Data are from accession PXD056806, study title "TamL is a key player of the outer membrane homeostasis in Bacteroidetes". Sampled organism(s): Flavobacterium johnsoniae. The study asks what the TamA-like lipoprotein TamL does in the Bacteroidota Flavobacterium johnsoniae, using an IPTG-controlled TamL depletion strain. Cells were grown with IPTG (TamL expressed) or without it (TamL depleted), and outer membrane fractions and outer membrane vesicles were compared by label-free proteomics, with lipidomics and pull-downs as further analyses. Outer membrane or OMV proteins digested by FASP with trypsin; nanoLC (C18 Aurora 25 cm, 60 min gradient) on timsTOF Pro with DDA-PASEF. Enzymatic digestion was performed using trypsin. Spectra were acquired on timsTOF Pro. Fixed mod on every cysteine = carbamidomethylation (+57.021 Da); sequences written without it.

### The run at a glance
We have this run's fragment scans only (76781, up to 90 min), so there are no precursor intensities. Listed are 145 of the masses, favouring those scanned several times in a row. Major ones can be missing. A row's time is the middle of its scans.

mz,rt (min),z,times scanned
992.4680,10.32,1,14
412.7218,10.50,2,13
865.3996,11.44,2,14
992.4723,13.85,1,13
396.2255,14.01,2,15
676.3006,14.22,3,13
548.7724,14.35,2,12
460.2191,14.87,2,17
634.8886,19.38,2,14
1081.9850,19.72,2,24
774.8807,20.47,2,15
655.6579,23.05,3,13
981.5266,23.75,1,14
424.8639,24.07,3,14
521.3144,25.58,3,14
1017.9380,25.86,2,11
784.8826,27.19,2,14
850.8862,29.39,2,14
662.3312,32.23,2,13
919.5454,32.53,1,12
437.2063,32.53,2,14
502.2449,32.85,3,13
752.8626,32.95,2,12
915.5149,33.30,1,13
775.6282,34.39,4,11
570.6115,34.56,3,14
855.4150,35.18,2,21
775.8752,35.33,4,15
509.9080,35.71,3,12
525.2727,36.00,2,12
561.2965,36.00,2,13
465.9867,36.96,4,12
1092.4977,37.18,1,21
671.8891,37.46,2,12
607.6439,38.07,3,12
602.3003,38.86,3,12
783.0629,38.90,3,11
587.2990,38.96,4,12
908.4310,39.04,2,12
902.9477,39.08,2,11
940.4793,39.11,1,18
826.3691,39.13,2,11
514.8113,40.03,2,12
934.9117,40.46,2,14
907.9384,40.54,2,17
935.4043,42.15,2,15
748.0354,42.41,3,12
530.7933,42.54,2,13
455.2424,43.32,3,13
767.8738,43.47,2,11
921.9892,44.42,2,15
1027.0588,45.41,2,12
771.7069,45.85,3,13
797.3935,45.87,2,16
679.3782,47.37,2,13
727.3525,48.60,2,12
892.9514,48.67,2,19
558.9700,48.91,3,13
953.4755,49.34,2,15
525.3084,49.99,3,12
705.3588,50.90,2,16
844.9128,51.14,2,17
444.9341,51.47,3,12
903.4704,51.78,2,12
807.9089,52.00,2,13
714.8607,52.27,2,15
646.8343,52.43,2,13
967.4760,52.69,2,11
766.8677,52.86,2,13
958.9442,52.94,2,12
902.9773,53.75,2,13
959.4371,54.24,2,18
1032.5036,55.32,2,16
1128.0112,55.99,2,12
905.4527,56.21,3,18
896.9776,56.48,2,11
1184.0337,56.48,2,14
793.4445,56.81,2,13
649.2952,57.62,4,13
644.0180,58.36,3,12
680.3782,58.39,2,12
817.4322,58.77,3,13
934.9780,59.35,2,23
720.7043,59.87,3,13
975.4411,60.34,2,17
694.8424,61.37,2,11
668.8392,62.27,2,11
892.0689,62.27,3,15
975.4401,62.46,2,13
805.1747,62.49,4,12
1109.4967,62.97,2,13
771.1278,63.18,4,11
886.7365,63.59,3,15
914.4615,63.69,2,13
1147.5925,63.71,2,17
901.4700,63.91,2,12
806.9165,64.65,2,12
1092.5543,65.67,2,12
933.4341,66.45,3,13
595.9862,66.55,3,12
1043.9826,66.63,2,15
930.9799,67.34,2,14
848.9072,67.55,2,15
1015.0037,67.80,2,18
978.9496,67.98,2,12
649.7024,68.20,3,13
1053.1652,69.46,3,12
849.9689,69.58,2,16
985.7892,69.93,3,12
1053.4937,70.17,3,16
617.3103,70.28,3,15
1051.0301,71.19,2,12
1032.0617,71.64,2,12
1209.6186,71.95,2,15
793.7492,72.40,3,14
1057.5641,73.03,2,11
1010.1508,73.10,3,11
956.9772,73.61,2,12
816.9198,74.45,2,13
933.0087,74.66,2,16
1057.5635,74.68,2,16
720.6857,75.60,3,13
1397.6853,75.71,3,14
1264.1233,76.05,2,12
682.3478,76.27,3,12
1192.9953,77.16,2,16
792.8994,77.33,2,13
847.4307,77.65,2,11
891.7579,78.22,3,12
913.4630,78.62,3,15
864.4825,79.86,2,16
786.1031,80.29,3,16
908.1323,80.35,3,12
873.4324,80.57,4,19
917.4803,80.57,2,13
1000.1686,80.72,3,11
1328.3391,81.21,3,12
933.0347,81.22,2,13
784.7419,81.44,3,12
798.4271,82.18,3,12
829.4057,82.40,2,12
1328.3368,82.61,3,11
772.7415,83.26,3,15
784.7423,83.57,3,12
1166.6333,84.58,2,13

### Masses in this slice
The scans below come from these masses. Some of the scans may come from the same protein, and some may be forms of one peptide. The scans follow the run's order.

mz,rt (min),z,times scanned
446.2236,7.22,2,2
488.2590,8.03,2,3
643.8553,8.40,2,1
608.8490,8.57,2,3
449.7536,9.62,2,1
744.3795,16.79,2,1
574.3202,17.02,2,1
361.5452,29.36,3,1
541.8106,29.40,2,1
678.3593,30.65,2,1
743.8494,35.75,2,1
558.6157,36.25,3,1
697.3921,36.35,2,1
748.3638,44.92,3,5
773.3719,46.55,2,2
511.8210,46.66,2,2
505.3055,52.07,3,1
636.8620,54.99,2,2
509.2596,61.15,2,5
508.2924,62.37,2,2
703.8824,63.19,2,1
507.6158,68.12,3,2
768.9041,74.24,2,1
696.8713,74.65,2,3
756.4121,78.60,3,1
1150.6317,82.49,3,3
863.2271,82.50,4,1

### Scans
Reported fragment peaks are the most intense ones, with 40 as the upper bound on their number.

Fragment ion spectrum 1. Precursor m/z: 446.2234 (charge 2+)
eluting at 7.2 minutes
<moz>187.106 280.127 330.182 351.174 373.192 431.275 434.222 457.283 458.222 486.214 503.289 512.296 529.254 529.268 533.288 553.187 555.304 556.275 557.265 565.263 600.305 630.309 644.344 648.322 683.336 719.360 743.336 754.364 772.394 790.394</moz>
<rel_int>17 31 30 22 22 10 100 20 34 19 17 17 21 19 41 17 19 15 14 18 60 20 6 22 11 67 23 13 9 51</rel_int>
Candidates:
* TAADVKDAT: almost certain, 99%
From: Late embryogenesis abundant protein (SAMN05444388_101126, A0A1M6RQP1)
Marked peaks: b7++ at 351.174; y4 at 434.222; b5 at 458.222; y5 at 533.288; y6-H2O at 630.309; y6 at 648.322; b7-H2O at 683.336; y7 at 719.360; b8-H2O at 754.364; b8 at 772.394; y8 at 790.394

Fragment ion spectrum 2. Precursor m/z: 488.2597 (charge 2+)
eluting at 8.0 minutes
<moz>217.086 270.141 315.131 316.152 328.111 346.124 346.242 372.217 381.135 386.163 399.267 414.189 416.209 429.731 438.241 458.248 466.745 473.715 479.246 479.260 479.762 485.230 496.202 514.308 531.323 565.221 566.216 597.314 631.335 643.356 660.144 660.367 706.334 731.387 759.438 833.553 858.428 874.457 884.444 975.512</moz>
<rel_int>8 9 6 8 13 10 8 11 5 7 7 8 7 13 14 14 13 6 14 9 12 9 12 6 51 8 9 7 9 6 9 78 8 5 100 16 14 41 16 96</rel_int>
Candidates:
* TDVENAAKK: almost certain, 99%
From: Late embryogenesis abundant protein (SAMN05444388_101126, A0A1M6RQP1)
Marked peaks: ENA internal at 315.131; b3 at 316.152; y3 at 346.242; precursor-H2O++ at 479.260; y5-NH3 at 514.308; y5 at 531.323; y6 at 660.367; y7 at 759.438; y8 at 874.457; precursor at 975.512

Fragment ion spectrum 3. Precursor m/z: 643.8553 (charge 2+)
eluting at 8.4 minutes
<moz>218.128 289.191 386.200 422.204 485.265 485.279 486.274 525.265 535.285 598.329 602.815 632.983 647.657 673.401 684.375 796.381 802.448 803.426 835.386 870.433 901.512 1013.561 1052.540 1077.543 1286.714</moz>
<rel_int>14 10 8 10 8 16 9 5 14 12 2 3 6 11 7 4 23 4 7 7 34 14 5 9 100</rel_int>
Candidates:
* GAEKVENAAKAAK: almost certain, 99%
From: Late embryogenesis abundant protein (SAMN05444388_101126, A0A1M6RQP1)
Marked peaks: y3 at 289.191; b4 at 386.200; b5 at 485.265; b11++ at 535.285; y7 at 673.401; y8 at 802.448; b9 at 870.433; y9 at 901.512; b11-NH3 at 1052.540; precursor at 1286.714

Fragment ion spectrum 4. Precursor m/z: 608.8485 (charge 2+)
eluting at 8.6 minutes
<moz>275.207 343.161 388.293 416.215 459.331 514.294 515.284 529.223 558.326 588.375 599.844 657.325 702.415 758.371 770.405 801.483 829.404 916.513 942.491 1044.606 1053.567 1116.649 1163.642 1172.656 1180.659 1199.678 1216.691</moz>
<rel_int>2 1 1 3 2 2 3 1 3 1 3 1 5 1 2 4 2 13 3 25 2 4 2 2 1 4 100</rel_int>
Candidates:
* TAKDVNEALKK: almost certain, 99%
From: Late embryogenesis abundant protein (SAMN05444388_101126, A0A1M6RQP1)
Marked peaks: y2 at 275.207; VNE internal at 343.161; y3 at 388.293; b4 at 416.215; y4 at 459.331; y9-NH3++ at 514.294; b5 at 515.284; y10++ at 558.326; y5 at 588.375; precursor-H2O++ at 599.844; y6 at 702.415; b7 at 758.371; y7 at 801.483; b8 at 829.404; y8 at 916.513; b9 at 942.491; y9 at 1044.606; b10-NH3 at 1053.567; precursor at 1216.691

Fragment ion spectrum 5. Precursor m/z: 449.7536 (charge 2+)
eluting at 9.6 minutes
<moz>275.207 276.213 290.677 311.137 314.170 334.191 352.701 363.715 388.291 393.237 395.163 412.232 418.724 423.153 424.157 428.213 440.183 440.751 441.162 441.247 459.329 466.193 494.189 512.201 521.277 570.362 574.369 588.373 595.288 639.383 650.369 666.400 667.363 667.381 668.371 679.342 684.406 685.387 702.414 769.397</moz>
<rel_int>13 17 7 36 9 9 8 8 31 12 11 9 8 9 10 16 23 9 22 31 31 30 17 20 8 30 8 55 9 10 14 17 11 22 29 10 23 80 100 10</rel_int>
Relative to scan 4, the neutral mass is about 318.19 Da lighter. Shared peaks include scan 4's y2, y3, y4, y5 and y6. Shifted by that mass: scan 4's b7 to 440.183 (b4 here).
Candidates:
* D[-18.0106]VNEALKK: highly likely, 85%
From: Late embryogenesis abundant protein (SAMN05444388_101126, A0A1M6RQP1)
Marked peaks: y2 at 275.207; b3 at 311.137; EAL internal at 314.170; y3 at 388.291; b4-NH3 at 423.153; NEAL internal at 428.213; b4 at 440.183; precursor-H2O++ at 440.751; precursor-NH3++ at 441.247; y4 at 459.329; b5-NH3 at 494.189; y5-H2O at 570.362; y5 at 588.373; y6-H2O at 684.406; y6-NH3 at 685.387; y6 at 702.414

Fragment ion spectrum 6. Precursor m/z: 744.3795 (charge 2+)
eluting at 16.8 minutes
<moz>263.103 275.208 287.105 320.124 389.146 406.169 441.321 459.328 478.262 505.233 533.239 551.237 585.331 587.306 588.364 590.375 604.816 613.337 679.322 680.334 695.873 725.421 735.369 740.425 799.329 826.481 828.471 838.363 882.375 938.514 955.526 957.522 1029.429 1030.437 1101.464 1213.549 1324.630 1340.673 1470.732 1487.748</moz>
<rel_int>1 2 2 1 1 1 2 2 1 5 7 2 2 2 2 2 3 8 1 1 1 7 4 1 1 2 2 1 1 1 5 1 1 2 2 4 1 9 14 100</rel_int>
Candidates:
* FDGNVETHEALKK: almost certain, 99%
From: ABC transporter related (Fjoh_4932, A5FA38)
Marked peaks: b2 at 263.103; y2 at 275.208; b3 at 320.124; y4-H2O at 441.321; y4 at 459.328; y8++ at 478.262; b5 at 533.239; y5 at 588.364; y11-NH3++ at 604.816; y11++ at 613.337; y6 at 725.421; precursor-H2O++ at 735.369; y7 at 826.481; b8-H2O at 882.375; y8 at 955.526; b9 at 1029.429; b9 13C at 1030.437; b11 at 1213.549; b12-NH3 at 1324.630; y12 at 1340.673; precursor at 1487.748

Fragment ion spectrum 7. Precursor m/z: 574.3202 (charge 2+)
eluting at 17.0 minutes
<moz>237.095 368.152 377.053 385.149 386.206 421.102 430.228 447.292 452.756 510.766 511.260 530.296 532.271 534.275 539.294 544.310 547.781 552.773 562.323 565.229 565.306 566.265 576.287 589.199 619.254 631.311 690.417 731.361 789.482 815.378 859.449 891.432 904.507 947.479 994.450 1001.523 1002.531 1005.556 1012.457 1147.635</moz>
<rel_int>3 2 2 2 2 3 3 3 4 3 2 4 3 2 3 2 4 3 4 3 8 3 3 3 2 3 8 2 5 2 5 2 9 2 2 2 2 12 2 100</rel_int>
Against scan 1, this peptide measures about 256.19 Da heavier. Shifted by that mass: scan 1's y4 to 690.417 (y6 here), y5 to 789.482 (y7 here), y6 to 904.507 (y8 here).
Candidates:
* TAADVKDATKK: almost certain, 99%
From: Late embryogenesis abundant protein (SAMN05444388_101126, A0A1M6RQP1)
Marked peaks: y4 at 447.292; y8++ at 452.756; y5-H2O at 544.310; y5 at 562.323; y6 at 690.417; y7 at 789.482; y8 at 904.507; b10 at 1001.523; b10 13C at 1002.531; precursor at 1147.635

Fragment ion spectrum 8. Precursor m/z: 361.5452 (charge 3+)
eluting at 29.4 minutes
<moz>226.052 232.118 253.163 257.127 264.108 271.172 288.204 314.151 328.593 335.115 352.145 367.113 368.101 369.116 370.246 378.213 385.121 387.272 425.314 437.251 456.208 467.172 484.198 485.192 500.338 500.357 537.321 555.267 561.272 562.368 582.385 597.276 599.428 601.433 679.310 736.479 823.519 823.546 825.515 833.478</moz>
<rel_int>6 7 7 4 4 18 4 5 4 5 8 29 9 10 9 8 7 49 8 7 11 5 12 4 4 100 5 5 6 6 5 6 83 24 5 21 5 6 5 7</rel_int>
Candidates:
* VCSHVIVLR: almost certain, 99%
From: ABC transporter related (Fjoh_4932, A5FA38)
Marked peaks: y2 at 288.204; y3-NH3 at 370.246; y3 at 387.272; VIVL internal at 425.314; SHVI internal at 437.251; b4 at 484.198; y4 at 500.357; y5 at 599.428; y6 at 736.479; y7 at 823.519

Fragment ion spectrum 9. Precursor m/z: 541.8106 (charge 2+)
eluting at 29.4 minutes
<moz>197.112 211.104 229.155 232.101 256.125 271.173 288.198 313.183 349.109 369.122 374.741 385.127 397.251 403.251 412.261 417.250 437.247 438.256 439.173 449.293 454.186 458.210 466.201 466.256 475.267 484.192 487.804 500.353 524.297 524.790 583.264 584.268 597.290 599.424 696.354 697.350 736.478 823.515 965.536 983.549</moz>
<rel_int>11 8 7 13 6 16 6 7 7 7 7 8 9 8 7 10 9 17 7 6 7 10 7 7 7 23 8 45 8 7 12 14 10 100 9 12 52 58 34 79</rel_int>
Same neutral mass as scan 8, in a different charge state and at about the same time. Recurring here: that scan's b4, y2, y4, y5, y6 and y7.
Candidates:
* VCSHVIVLR: almost certain, 99%
From: ABC transporter related (Fjoh_4932, A5FA38)
Marked peaks: y2-NH3 at 271.173; y2 at 288.198; CSH internal at 385.127; y7-H2O++ at 403.251; y7++ at 412.261; SHVI internal at 437.247; b4 at 484.192; y4 at 500.353; b5 at 583.264; y5 at 599.424; b6 at 696.354; y6 at 736.478; y7 at 823.515; y8-H2O at 965.536; y8 at 983.549

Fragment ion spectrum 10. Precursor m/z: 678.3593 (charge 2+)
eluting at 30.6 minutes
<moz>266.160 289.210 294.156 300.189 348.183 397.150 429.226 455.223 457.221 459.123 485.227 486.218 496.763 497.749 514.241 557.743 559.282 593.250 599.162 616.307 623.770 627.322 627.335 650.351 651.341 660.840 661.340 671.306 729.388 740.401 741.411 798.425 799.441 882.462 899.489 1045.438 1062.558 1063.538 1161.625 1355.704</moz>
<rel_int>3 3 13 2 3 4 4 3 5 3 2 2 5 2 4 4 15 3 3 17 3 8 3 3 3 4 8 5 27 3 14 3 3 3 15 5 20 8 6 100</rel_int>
Candidates:
* GHVYGILGPNGSGK: almost certain, 99%
From: ABC transporter related (Fjoh_4932, A5FA38)
Marked peaks: a3 at 266.160; b3 at 294.156; y4 at 348.183; a4 at 429.226; b4 at 457.221; b5 at 514.241; y6 at 559.282; y7 at 616.307; b6 at 627.322; y8 at 729.388; b7 at 740.401; y10-NH3 at 882.462; y10 at 899.489; y11 at 1062.558; y12 at 1161.625; precursor at 1355.704

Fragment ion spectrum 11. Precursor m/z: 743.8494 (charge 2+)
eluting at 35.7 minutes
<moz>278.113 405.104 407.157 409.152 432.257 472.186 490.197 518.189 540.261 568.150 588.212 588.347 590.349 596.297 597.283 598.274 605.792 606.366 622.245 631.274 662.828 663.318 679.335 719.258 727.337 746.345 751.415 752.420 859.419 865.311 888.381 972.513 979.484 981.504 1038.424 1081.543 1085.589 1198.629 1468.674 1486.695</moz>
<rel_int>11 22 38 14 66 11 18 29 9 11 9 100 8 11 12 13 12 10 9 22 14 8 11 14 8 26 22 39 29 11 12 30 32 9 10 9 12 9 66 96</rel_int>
Candidates:
* YNETNNYGVLSGR: almost certain, 99%
From: Cysteine--tRNA ligase (cysS, A5FHM5)
Marked peaks: b2 at 278.113; b3 at 407.157; y4 at 432.257; b4-H2O at 490.197; y6 at 588.347; y11-H2O++ at 596.297; b5 at 622.245; b6-NH3 at 719.258; y7 at 751.415; y9 at 979.484; b9-NH3 at 1038.424; precursor at 1486.695

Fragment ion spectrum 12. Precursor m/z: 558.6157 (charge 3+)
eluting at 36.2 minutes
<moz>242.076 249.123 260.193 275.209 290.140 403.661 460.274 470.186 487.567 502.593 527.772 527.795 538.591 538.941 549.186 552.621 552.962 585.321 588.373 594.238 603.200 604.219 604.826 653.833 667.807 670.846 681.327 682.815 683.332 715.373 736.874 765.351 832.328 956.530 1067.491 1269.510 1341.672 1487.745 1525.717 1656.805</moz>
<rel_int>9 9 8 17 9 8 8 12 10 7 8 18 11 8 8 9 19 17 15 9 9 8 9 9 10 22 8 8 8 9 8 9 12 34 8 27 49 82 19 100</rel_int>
Candidates:
* WFDGNVETHEALKK: highly likely, 90%
From: ABC transporter related (Fjoh_4932, A5FA38)
Marked peaks: y2 at 275.209; y9++ at 527.795; precursor-H2O+++ at 552.621; y5 at 588.373; y11-NH3++ at 604.826; y12++ at 670.846; b11-NH3 at 1269.510; y13 at 1487.745

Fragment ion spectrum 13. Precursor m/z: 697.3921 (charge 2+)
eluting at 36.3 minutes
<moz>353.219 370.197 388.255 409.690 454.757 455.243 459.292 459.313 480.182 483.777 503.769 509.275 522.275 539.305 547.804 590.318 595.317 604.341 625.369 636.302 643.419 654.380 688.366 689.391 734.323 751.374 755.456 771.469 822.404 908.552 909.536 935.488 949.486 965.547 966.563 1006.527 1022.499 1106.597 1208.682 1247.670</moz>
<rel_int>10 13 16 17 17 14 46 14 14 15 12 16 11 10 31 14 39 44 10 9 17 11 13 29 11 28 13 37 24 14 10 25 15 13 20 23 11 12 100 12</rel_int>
Candidates:
* SVLEGHQAIAQIK: almost certain, 99%
From: ABC transporter related (Fjoh_4932, A5FA38)
Marked peaks: y3 at 388.255; y4 at 459.292; b10++ at 503.769; y10++ at 547.804; y11++ at 604.341; y6 at 643.419; b7 at 751.374; y7 at 771.469; b8 at 822.404; b9 at 935.488; y9 at 965.547; b10 at 1006.527; b12 at 1247.670

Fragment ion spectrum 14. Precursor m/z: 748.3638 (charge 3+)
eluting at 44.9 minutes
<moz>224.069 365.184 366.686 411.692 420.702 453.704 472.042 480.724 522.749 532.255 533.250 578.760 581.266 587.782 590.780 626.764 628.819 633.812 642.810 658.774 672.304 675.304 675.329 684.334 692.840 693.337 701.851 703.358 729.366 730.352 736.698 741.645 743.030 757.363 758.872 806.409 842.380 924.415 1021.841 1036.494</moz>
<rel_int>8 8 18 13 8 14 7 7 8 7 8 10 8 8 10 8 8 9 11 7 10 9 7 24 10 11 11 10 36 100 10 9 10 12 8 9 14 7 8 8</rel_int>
Candidates: unassigned

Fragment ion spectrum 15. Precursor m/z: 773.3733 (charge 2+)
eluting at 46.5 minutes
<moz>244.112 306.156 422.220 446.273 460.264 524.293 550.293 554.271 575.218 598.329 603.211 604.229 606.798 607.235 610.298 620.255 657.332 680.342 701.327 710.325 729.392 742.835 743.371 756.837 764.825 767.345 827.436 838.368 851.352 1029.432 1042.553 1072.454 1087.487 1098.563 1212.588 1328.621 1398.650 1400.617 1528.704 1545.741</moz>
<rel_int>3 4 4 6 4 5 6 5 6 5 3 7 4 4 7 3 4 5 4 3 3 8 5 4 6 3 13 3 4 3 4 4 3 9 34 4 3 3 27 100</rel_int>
Candidates:
* WFDGNVETHEALK: highly likely, 90%
From: ABC transporter related (Fjoh_4932, A5FA38)
Marked peaks: a2 at 306.156; b5-NH3 at 603.211; y11++ at 606.798; b5 at 620.255; y12++ at 680.342; b6-H2O at 701.327; y7 at 827.436; y11 at 1212.588

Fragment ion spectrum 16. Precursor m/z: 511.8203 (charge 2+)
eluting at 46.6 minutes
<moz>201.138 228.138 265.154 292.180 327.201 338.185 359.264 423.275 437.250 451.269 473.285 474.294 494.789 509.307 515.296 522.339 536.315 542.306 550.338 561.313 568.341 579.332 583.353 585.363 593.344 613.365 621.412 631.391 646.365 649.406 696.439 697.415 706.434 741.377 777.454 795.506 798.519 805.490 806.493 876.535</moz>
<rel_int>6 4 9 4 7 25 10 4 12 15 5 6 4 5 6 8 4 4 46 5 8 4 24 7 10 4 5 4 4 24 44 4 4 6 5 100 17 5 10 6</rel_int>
Candidates:
* NIVLSHLVK: almost certain, 99%
From: ABC transporter related (Fjoh_4932, A5FA38)
Marked peaks: y5++ at 292.180; b3 at 327.201; y3 at 359.264; VLSH internal at 437.250; b5-H2O at 509.307; y5 at 583.353; b6-H2O at 646.365; y6 at 696.439; b7 at 777.454; y7 at 795.506; b8 at 876.535

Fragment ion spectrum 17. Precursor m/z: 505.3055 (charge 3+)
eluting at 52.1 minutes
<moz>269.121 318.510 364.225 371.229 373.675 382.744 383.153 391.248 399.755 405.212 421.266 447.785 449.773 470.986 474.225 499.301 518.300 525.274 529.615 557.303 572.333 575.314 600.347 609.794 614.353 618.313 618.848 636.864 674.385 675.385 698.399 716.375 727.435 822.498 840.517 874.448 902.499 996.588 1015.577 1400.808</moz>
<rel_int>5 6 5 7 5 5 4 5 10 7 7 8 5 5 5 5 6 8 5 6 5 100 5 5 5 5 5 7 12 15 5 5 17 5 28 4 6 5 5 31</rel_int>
Candidates:
* IKEKLDLVGLTER: almost certain, 99%
From: ABC transporter related (Fjoh_4932, A5FA38)
Marked peaks: b6++ at 364.225; b3 at 371.229; y3 at 405.212; precursor-H2O+++ at 499.301; y4 at 518.300; y5-H2O at 557.303; y10++ at 572.333; y5 at 575.314; y11++ at 636.864; y6 at 674.385; b6 at 727.435; b7-H2O at 822.498; b7 at 840.517; y8 at 902.499; y9 at 1015.577; y12 at 1400.808

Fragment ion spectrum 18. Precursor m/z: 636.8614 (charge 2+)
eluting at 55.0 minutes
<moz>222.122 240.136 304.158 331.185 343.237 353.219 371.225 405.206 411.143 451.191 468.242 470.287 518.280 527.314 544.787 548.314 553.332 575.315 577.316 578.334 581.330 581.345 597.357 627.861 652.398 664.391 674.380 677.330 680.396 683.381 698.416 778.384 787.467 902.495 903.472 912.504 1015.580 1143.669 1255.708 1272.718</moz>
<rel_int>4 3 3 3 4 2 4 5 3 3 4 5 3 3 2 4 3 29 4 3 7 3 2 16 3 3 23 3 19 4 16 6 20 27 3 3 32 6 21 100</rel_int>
Against scan 17, this peptide measures about 241.19 Da lighter. The peaks in common include that scan's y3, y5, y6, y8 and y9.
Candidates:
* EKLDLVGLTER: almost certain, 99%
From: ABC transporter related (Fjoh_4932, A5FA38)
Marked peaks: b2-H2O at 240.136; y2 at 304.158; a3 at 343.237; b3-H2O at 353.219; b3 at 371.225; y3 at 405.206; b4-H2O at 468.242; y5 at 575.315; b5-H2O at 581.330; precursor-H2O++ at 627.861; y6 at 674.380; b6-H2O at 680.396; b6 at 698.416; y7 at 787.467; y8 at 902.495; y9 at 1015.580; y10 at 1143.669; precursor at 1272.718

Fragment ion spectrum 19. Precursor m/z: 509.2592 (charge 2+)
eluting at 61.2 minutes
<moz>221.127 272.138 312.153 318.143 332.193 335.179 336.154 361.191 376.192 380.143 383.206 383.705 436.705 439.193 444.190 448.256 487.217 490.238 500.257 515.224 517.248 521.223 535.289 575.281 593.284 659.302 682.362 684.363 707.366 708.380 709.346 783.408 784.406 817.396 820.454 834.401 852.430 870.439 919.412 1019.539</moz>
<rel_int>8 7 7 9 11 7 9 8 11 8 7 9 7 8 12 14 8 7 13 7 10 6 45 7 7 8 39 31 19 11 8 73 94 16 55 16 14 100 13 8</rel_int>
Candidates:
* FSTFSLGMK: almost certain, 99%
From: ABC transporter related (Fjoh_4932, A5FA38)
Marked peaks: b3-H2O at 318.143; y3 at 335.179; b3 at 336.154; y7-H2O++ at 383.206; y4 at 448.256; precursor-H2O++ at 500.257; y5 at 535.289; y6 at 682.362; y7 at 783.408; y8-H2O at 852.430; y8 at 870.439

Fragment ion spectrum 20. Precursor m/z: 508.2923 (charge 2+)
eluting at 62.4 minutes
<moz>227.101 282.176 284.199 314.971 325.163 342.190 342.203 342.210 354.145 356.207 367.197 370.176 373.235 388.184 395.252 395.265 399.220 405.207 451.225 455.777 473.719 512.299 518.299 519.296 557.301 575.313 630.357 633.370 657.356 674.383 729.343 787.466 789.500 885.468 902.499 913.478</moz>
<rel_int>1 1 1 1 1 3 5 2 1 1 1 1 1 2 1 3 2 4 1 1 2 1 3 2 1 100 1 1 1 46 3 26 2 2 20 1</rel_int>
Against scan 18, the neutral mass is about 257.14 Da lighter. Recurring here: scan 18's y3, y5, y6, y7 and y8.
Candidates:
* LDLVGLTER: almost certain, 99%
From: ABC transporter related (Fjoh_4932, A5FA38)
Marked peaks: b3 at 342.203; y3-NH3 at 388.184; y3 at 405.207; y4 at 518.299; y5-H2O at 557.301; y5 at 575.313; y6-NH3 at 657.356; y6 at 674.383; y7 at 787.466; y8-NH3 at 885.468; y8 at 902.499

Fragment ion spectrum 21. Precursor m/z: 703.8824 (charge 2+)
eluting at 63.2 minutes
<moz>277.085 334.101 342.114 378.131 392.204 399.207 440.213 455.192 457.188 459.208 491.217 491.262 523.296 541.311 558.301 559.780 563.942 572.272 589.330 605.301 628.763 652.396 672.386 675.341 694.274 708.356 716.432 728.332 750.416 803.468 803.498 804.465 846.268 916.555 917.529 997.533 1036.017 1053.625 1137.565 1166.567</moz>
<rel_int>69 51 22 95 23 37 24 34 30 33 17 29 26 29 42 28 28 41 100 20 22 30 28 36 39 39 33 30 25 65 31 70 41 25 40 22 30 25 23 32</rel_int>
Candidates:
* M[+15.9949]ETILTIQNLSK: highly likely, 90%
From: ABC transporter related (Fjoh_4932, A5FA38)
Marked peaks: b2 at 277.085; b3 at 378.131; b4 at 491.217; y5 at 589.330; y7 at 803.468; y8 at 916.555

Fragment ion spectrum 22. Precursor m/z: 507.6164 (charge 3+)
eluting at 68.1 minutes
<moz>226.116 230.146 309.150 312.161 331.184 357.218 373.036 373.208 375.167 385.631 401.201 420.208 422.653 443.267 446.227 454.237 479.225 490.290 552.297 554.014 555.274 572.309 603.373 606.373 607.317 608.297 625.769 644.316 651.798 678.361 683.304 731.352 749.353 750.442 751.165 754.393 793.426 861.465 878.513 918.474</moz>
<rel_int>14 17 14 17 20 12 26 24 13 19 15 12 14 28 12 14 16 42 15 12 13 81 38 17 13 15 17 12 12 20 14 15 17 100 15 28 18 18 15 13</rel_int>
Candidates:
* KNSLEAQFLELTK: almost certain, 99%
From: ABC transporter related (Fjoh_4932, A5FA38)
Marked peaks: b2-NH3 at 226.116; y2-H2O at 230.146; b4 at 443.267; y4 at 490.290; b5-NH3 at 555.274; b5 at 572.309; y5 at 603.373; y6 at 750.442; y7-NH3 at 861.465; y7 at 878.513; b8 at 918.474

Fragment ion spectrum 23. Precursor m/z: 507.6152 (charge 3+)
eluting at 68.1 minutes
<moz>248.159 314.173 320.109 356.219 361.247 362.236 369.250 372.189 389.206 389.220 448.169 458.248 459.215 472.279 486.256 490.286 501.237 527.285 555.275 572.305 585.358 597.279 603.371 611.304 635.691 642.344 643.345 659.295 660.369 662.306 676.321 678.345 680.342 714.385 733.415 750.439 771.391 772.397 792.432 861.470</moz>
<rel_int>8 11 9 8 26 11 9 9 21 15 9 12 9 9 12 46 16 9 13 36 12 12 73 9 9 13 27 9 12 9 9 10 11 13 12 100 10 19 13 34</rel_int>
Same precursor as scan 22 and at about the same time. Shared peaks include scan 22's b5, y4, y5 and y6.
Candidates:
* KNSLEAQFLELTK: almost certain, 99%
From: ABC transporter related (Fjoh_4932, A5FA38)
Marked peaks: y2 at 248.159; LEA internal at 314.173; LEL internal at 356.219; y3 at 361.247; QFL internal at 389.220; y4-H2O at 472.279; y4 at 490.286; b5-NH3 at 555.275; b5 at 572.305; y5-H2O at 585.358; y5 at 603.371; b6 at 643.345; y6-NH3 at 733.415; y6 at 750.439; b7 at 771.391; y7-NH3 at 861.470

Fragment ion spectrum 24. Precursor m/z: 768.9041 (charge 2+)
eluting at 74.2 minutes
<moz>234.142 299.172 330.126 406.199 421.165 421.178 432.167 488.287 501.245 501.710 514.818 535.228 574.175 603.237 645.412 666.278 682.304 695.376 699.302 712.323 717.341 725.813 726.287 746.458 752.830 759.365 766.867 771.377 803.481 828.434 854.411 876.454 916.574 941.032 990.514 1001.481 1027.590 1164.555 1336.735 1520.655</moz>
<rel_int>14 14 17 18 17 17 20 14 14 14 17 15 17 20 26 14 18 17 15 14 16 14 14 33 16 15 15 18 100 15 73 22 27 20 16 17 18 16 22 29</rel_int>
Candidates:
* EAEYQLGTPIFLR: almost certain, 99%
From: LysR family transcriptional regulator, regulator for metE and metH (SAMN05444388_10868, A0A1M5RAV1)
Marked peaks: QLG internal at 299.172; b3 at 330.126; b5-H2O at 603.237; y5 at 645.412; y12-H2O++ at 695.376; y6 at 746.458; y7 at 803.481; y8 at 916.574; y9-NH3 at 1027.590; y11 at 1336.735

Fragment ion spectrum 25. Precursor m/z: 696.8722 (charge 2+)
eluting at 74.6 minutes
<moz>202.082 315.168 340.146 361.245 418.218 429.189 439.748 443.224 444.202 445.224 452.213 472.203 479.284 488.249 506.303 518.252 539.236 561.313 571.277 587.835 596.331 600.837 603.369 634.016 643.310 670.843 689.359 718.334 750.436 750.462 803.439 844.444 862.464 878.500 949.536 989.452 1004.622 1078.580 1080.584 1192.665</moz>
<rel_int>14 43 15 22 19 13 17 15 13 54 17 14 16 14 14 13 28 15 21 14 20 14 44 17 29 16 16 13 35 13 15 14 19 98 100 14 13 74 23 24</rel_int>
Relative to scan 23, the neutral mass is about 128.09 Da lighter. The peaks in common include scan 23's y3, y5 and y6. Shifted by that mass: that scan's b5 to 444.202 (b4 here), b7 to 643.310 (b6 here).
Candidates:
* NSLEAQFLELTK: almost certain, 99%
From: ABC transporter related (Fjoh_4932, A5FA38)
Marked peaks: b2 at 202.082; b3 at 315.168; y3 at 361.245; y7++ at 439.748; b4 at 444.202; y10++ at 596.331; y5 at 603.369; b6 at 643.310; y6 at 750.436; y7 at 878.500; y8 at 949.536; y9 at 1078.580

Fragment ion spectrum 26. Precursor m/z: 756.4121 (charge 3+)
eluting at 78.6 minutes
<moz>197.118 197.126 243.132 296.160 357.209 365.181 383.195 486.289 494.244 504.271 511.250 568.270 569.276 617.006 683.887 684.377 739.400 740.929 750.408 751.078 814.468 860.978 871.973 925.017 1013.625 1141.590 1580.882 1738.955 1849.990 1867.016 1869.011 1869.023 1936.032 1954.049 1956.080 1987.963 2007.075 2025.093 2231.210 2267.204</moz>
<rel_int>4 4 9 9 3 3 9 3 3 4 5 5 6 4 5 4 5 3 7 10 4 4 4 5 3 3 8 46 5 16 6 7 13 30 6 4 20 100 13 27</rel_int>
Candidates:
* EIASQGTTILLASHLLDEVEK: highly likely, 90%
From: ABC transporter related (Fjoh_4932, A5FA38)
Marked peaks: b2 at 243.132; b3-H2O at 296.160; y3-H2O at 357.209; b4-H2O at 383.195; y4 at 504.271; b5-H2O at 511.250; b6-H2O at 568.270; y12++ at 683.887; precursor-H2O+++ at 750.408; y16-H2O++ at 860.978; y17-H2O++ at 925.017; y14 at 1580.882; y16 at 1738.955; y17-NH3 at 1849.990; y17 at 1867.016; y18-H2O at 1936.032; y18 at 1954.049; y19-H2O at 2007.075; y19 at 2025.093; precursor at 2267.204

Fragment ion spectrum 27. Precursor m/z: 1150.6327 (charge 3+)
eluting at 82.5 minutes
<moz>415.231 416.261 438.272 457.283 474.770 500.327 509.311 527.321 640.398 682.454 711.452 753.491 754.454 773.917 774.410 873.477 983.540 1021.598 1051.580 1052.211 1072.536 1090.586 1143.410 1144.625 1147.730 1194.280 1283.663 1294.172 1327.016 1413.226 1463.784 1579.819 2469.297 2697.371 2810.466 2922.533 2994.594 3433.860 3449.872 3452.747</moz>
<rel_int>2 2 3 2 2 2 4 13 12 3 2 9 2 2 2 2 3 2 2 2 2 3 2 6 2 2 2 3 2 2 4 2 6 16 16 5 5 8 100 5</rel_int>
Candidates:
* LAIASALLNDPEILILDEPTNGLDPQGIHQIR: about even, 60%
From: ABC transporter related (Fjoh_4932, A5FA38), if the peptide is right
Marked peaks: y3 at 416.261; b5-H2O at 438.272; y8++ at 474.770; b6-H2O at 509.311; b6 at 527.321; b7 at 640.398; b8 at 753.491; precursor-H2O+++ at 1144.625; y23-NH3++ at 1283.663; y24 at 2697.371; y25 at 2810.466; y27 at 2994.594; precursor at 3449.872

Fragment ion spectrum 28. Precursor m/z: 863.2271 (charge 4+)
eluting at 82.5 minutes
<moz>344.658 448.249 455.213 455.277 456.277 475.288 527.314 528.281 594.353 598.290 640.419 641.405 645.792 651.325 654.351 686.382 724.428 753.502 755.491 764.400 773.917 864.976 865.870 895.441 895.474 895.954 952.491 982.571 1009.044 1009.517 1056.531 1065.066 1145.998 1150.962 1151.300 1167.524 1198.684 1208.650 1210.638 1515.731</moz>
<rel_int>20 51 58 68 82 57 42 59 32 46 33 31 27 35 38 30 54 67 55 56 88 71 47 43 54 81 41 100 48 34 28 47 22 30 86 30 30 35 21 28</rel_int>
Candidates:
* LAIASALLNDPEILILDEPTNGLDPQGIHQIR: about even, 60%
From: ABC transporter related (Fjoh_4932, A5FA38), if the peptide is right
Marked peaks: DPEI internal at 455.213; b5 at 456.277; b6 at 527.314; b8 at 753.502; y14-H2O++ at 764.400; y16++ at 895.441; b10 at 982.571; y19++ at 1065.066; b12 at 1208.650

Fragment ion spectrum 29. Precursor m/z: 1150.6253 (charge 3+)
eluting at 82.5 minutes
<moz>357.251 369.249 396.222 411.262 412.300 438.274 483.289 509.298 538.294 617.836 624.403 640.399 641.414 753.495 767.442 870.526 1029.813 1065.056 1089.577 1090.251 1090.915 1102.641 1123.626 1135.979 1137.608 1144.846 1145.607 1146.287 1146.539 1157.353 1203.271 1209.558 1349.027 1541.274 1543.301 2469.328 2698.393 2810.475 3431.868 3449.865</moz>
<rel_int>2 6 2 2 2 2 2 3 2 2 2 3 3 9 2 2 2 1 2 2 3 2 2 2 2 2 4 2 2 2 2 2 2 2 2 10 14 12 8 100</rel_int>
Candidates:
* LAIASALLNDPEILILDEPTNGLDPQGIHQIR: about even, 60%
From: ABC transporter related (Fjoh_4932, A5FA38), if the peptide is right
Marked peaks: b4 at 369.249; b5-H2O at 438.274; b7 at 640.399; b8 at 753.495; y19++ at 1065.056; y25 at 2810.475; precursor at 3449.865

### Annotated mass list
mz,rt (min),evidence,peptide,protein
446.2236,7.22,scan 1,TAADVKDAT,Late embryogenesis abundant protein (A0A1M6RQP1)
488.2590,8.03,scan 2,TDVENAAKK,Late embryogenesis abundant protein (A0A1M6RQP1)
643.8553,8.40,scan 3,GAEKVENAAKAAK,Late embryogenesis abundant protein (A0A1M6RQP1)
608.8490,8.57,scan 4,TAKDVNEALKK,Late embryogenesis abundant protein (A0A1M6RQP1)
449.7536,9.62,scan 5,D[-18.0106]VNEALKK,Late embryogenesis abundant protein (A0A1M6RQP1)
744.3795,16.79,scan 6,FDGNVETHEALKK,ABC transporter related (A5FA38)
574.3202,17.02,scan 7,TAADVKDATKK,Late embryogenesis abundant protein (A0A1M6RQP1)
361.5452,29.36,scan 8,VCSHVIVLR,ABC transporter related (A5FA38)
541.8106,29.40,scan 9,VCSHVIVLR,ABC transporter related (A5FA38)
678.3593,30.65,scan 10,GHVYGILGPNGSGK,ABC transporter related (A5FA38)
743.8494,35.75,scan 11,YNETNNYGVLSGR,cysS
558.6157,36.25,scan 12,WFDGNVETHEALKK,ABC transporter related (A5FA38)
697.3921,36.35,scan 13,SVLEGHQAIAQIK,ABC transporter related (A5FA38)
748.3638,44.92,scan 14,no label,-
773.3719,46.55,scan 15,WFDGNVETHEALK,ABC transporter related (A5FA38)
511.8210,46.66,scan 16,NIVLSHLVK,ABC transporter related (A5FA38)
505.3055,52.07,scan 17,IKEKLDLVGLTER,ABC transporter related (A5FA38)
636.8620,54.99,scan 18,EKLDLVGLTER,ABC transporter related (A5FA38)
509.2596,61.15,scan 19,FSTFSLGMK,ABC transporter related (A5FA38)
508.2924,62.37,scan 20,LDLVGLTER,ABC transporter related (A5FA38)
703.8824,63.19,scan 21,M[+15.9949]ETILTIQNLSK,ABC transporter related (A5FA38)
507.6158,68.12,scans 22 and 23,KNSLEAQFLELTK,ABC transporter related (A5FA38)
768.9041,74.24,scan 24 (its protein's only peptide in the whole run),EAEYQLGTPIFLR,"LysR family transcriptional regulator, regulator for metE and metH (A0A1M5RAV1) (rests on one peptide)"
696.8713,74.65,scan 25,NSLEAQFLELTK,ABC transporter related (A5FA38)
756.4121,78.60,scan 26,EIASQGTTILLASHLLDEVEK,ABC transporter related (A5FA38)
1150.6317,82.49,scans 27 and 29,LAIASALLNDPEILILDEPTNGLDPQGIHQIR (uncertain),"ABC transporter related (A5FA38), if the peptide is right"
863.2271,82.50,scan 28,LAIASALLNDPEILILDEPTNGLDPQGIHQIR (uncertain),"ABC transporter related (A5FA38), if the peptide is right"

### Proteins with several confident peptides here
- Scans 1, 2, 3, 4, 5 and 7: 6 peptides of Late embryogenesis abundant protein (SAMN05444388_101126, A0A1M6RQP1). These scans cover residues 84-116 and 122-132 of its 132 residues.
- Scans 6, 8, 9, 10, 12, 13, 15, 16, 17, 18, 19, 20, 21, 22, 23, 25 and 26: 15 peptides of ABC transporter related (Fjoh_4932, A5FA38). These scans cover residues 1-12, 30-43, 63-76, 110-122, 127-135, 174-203, 235-247, 274-282 and 284-296 of its 302 residues. Scans 27, 28 and 29 may belong here too.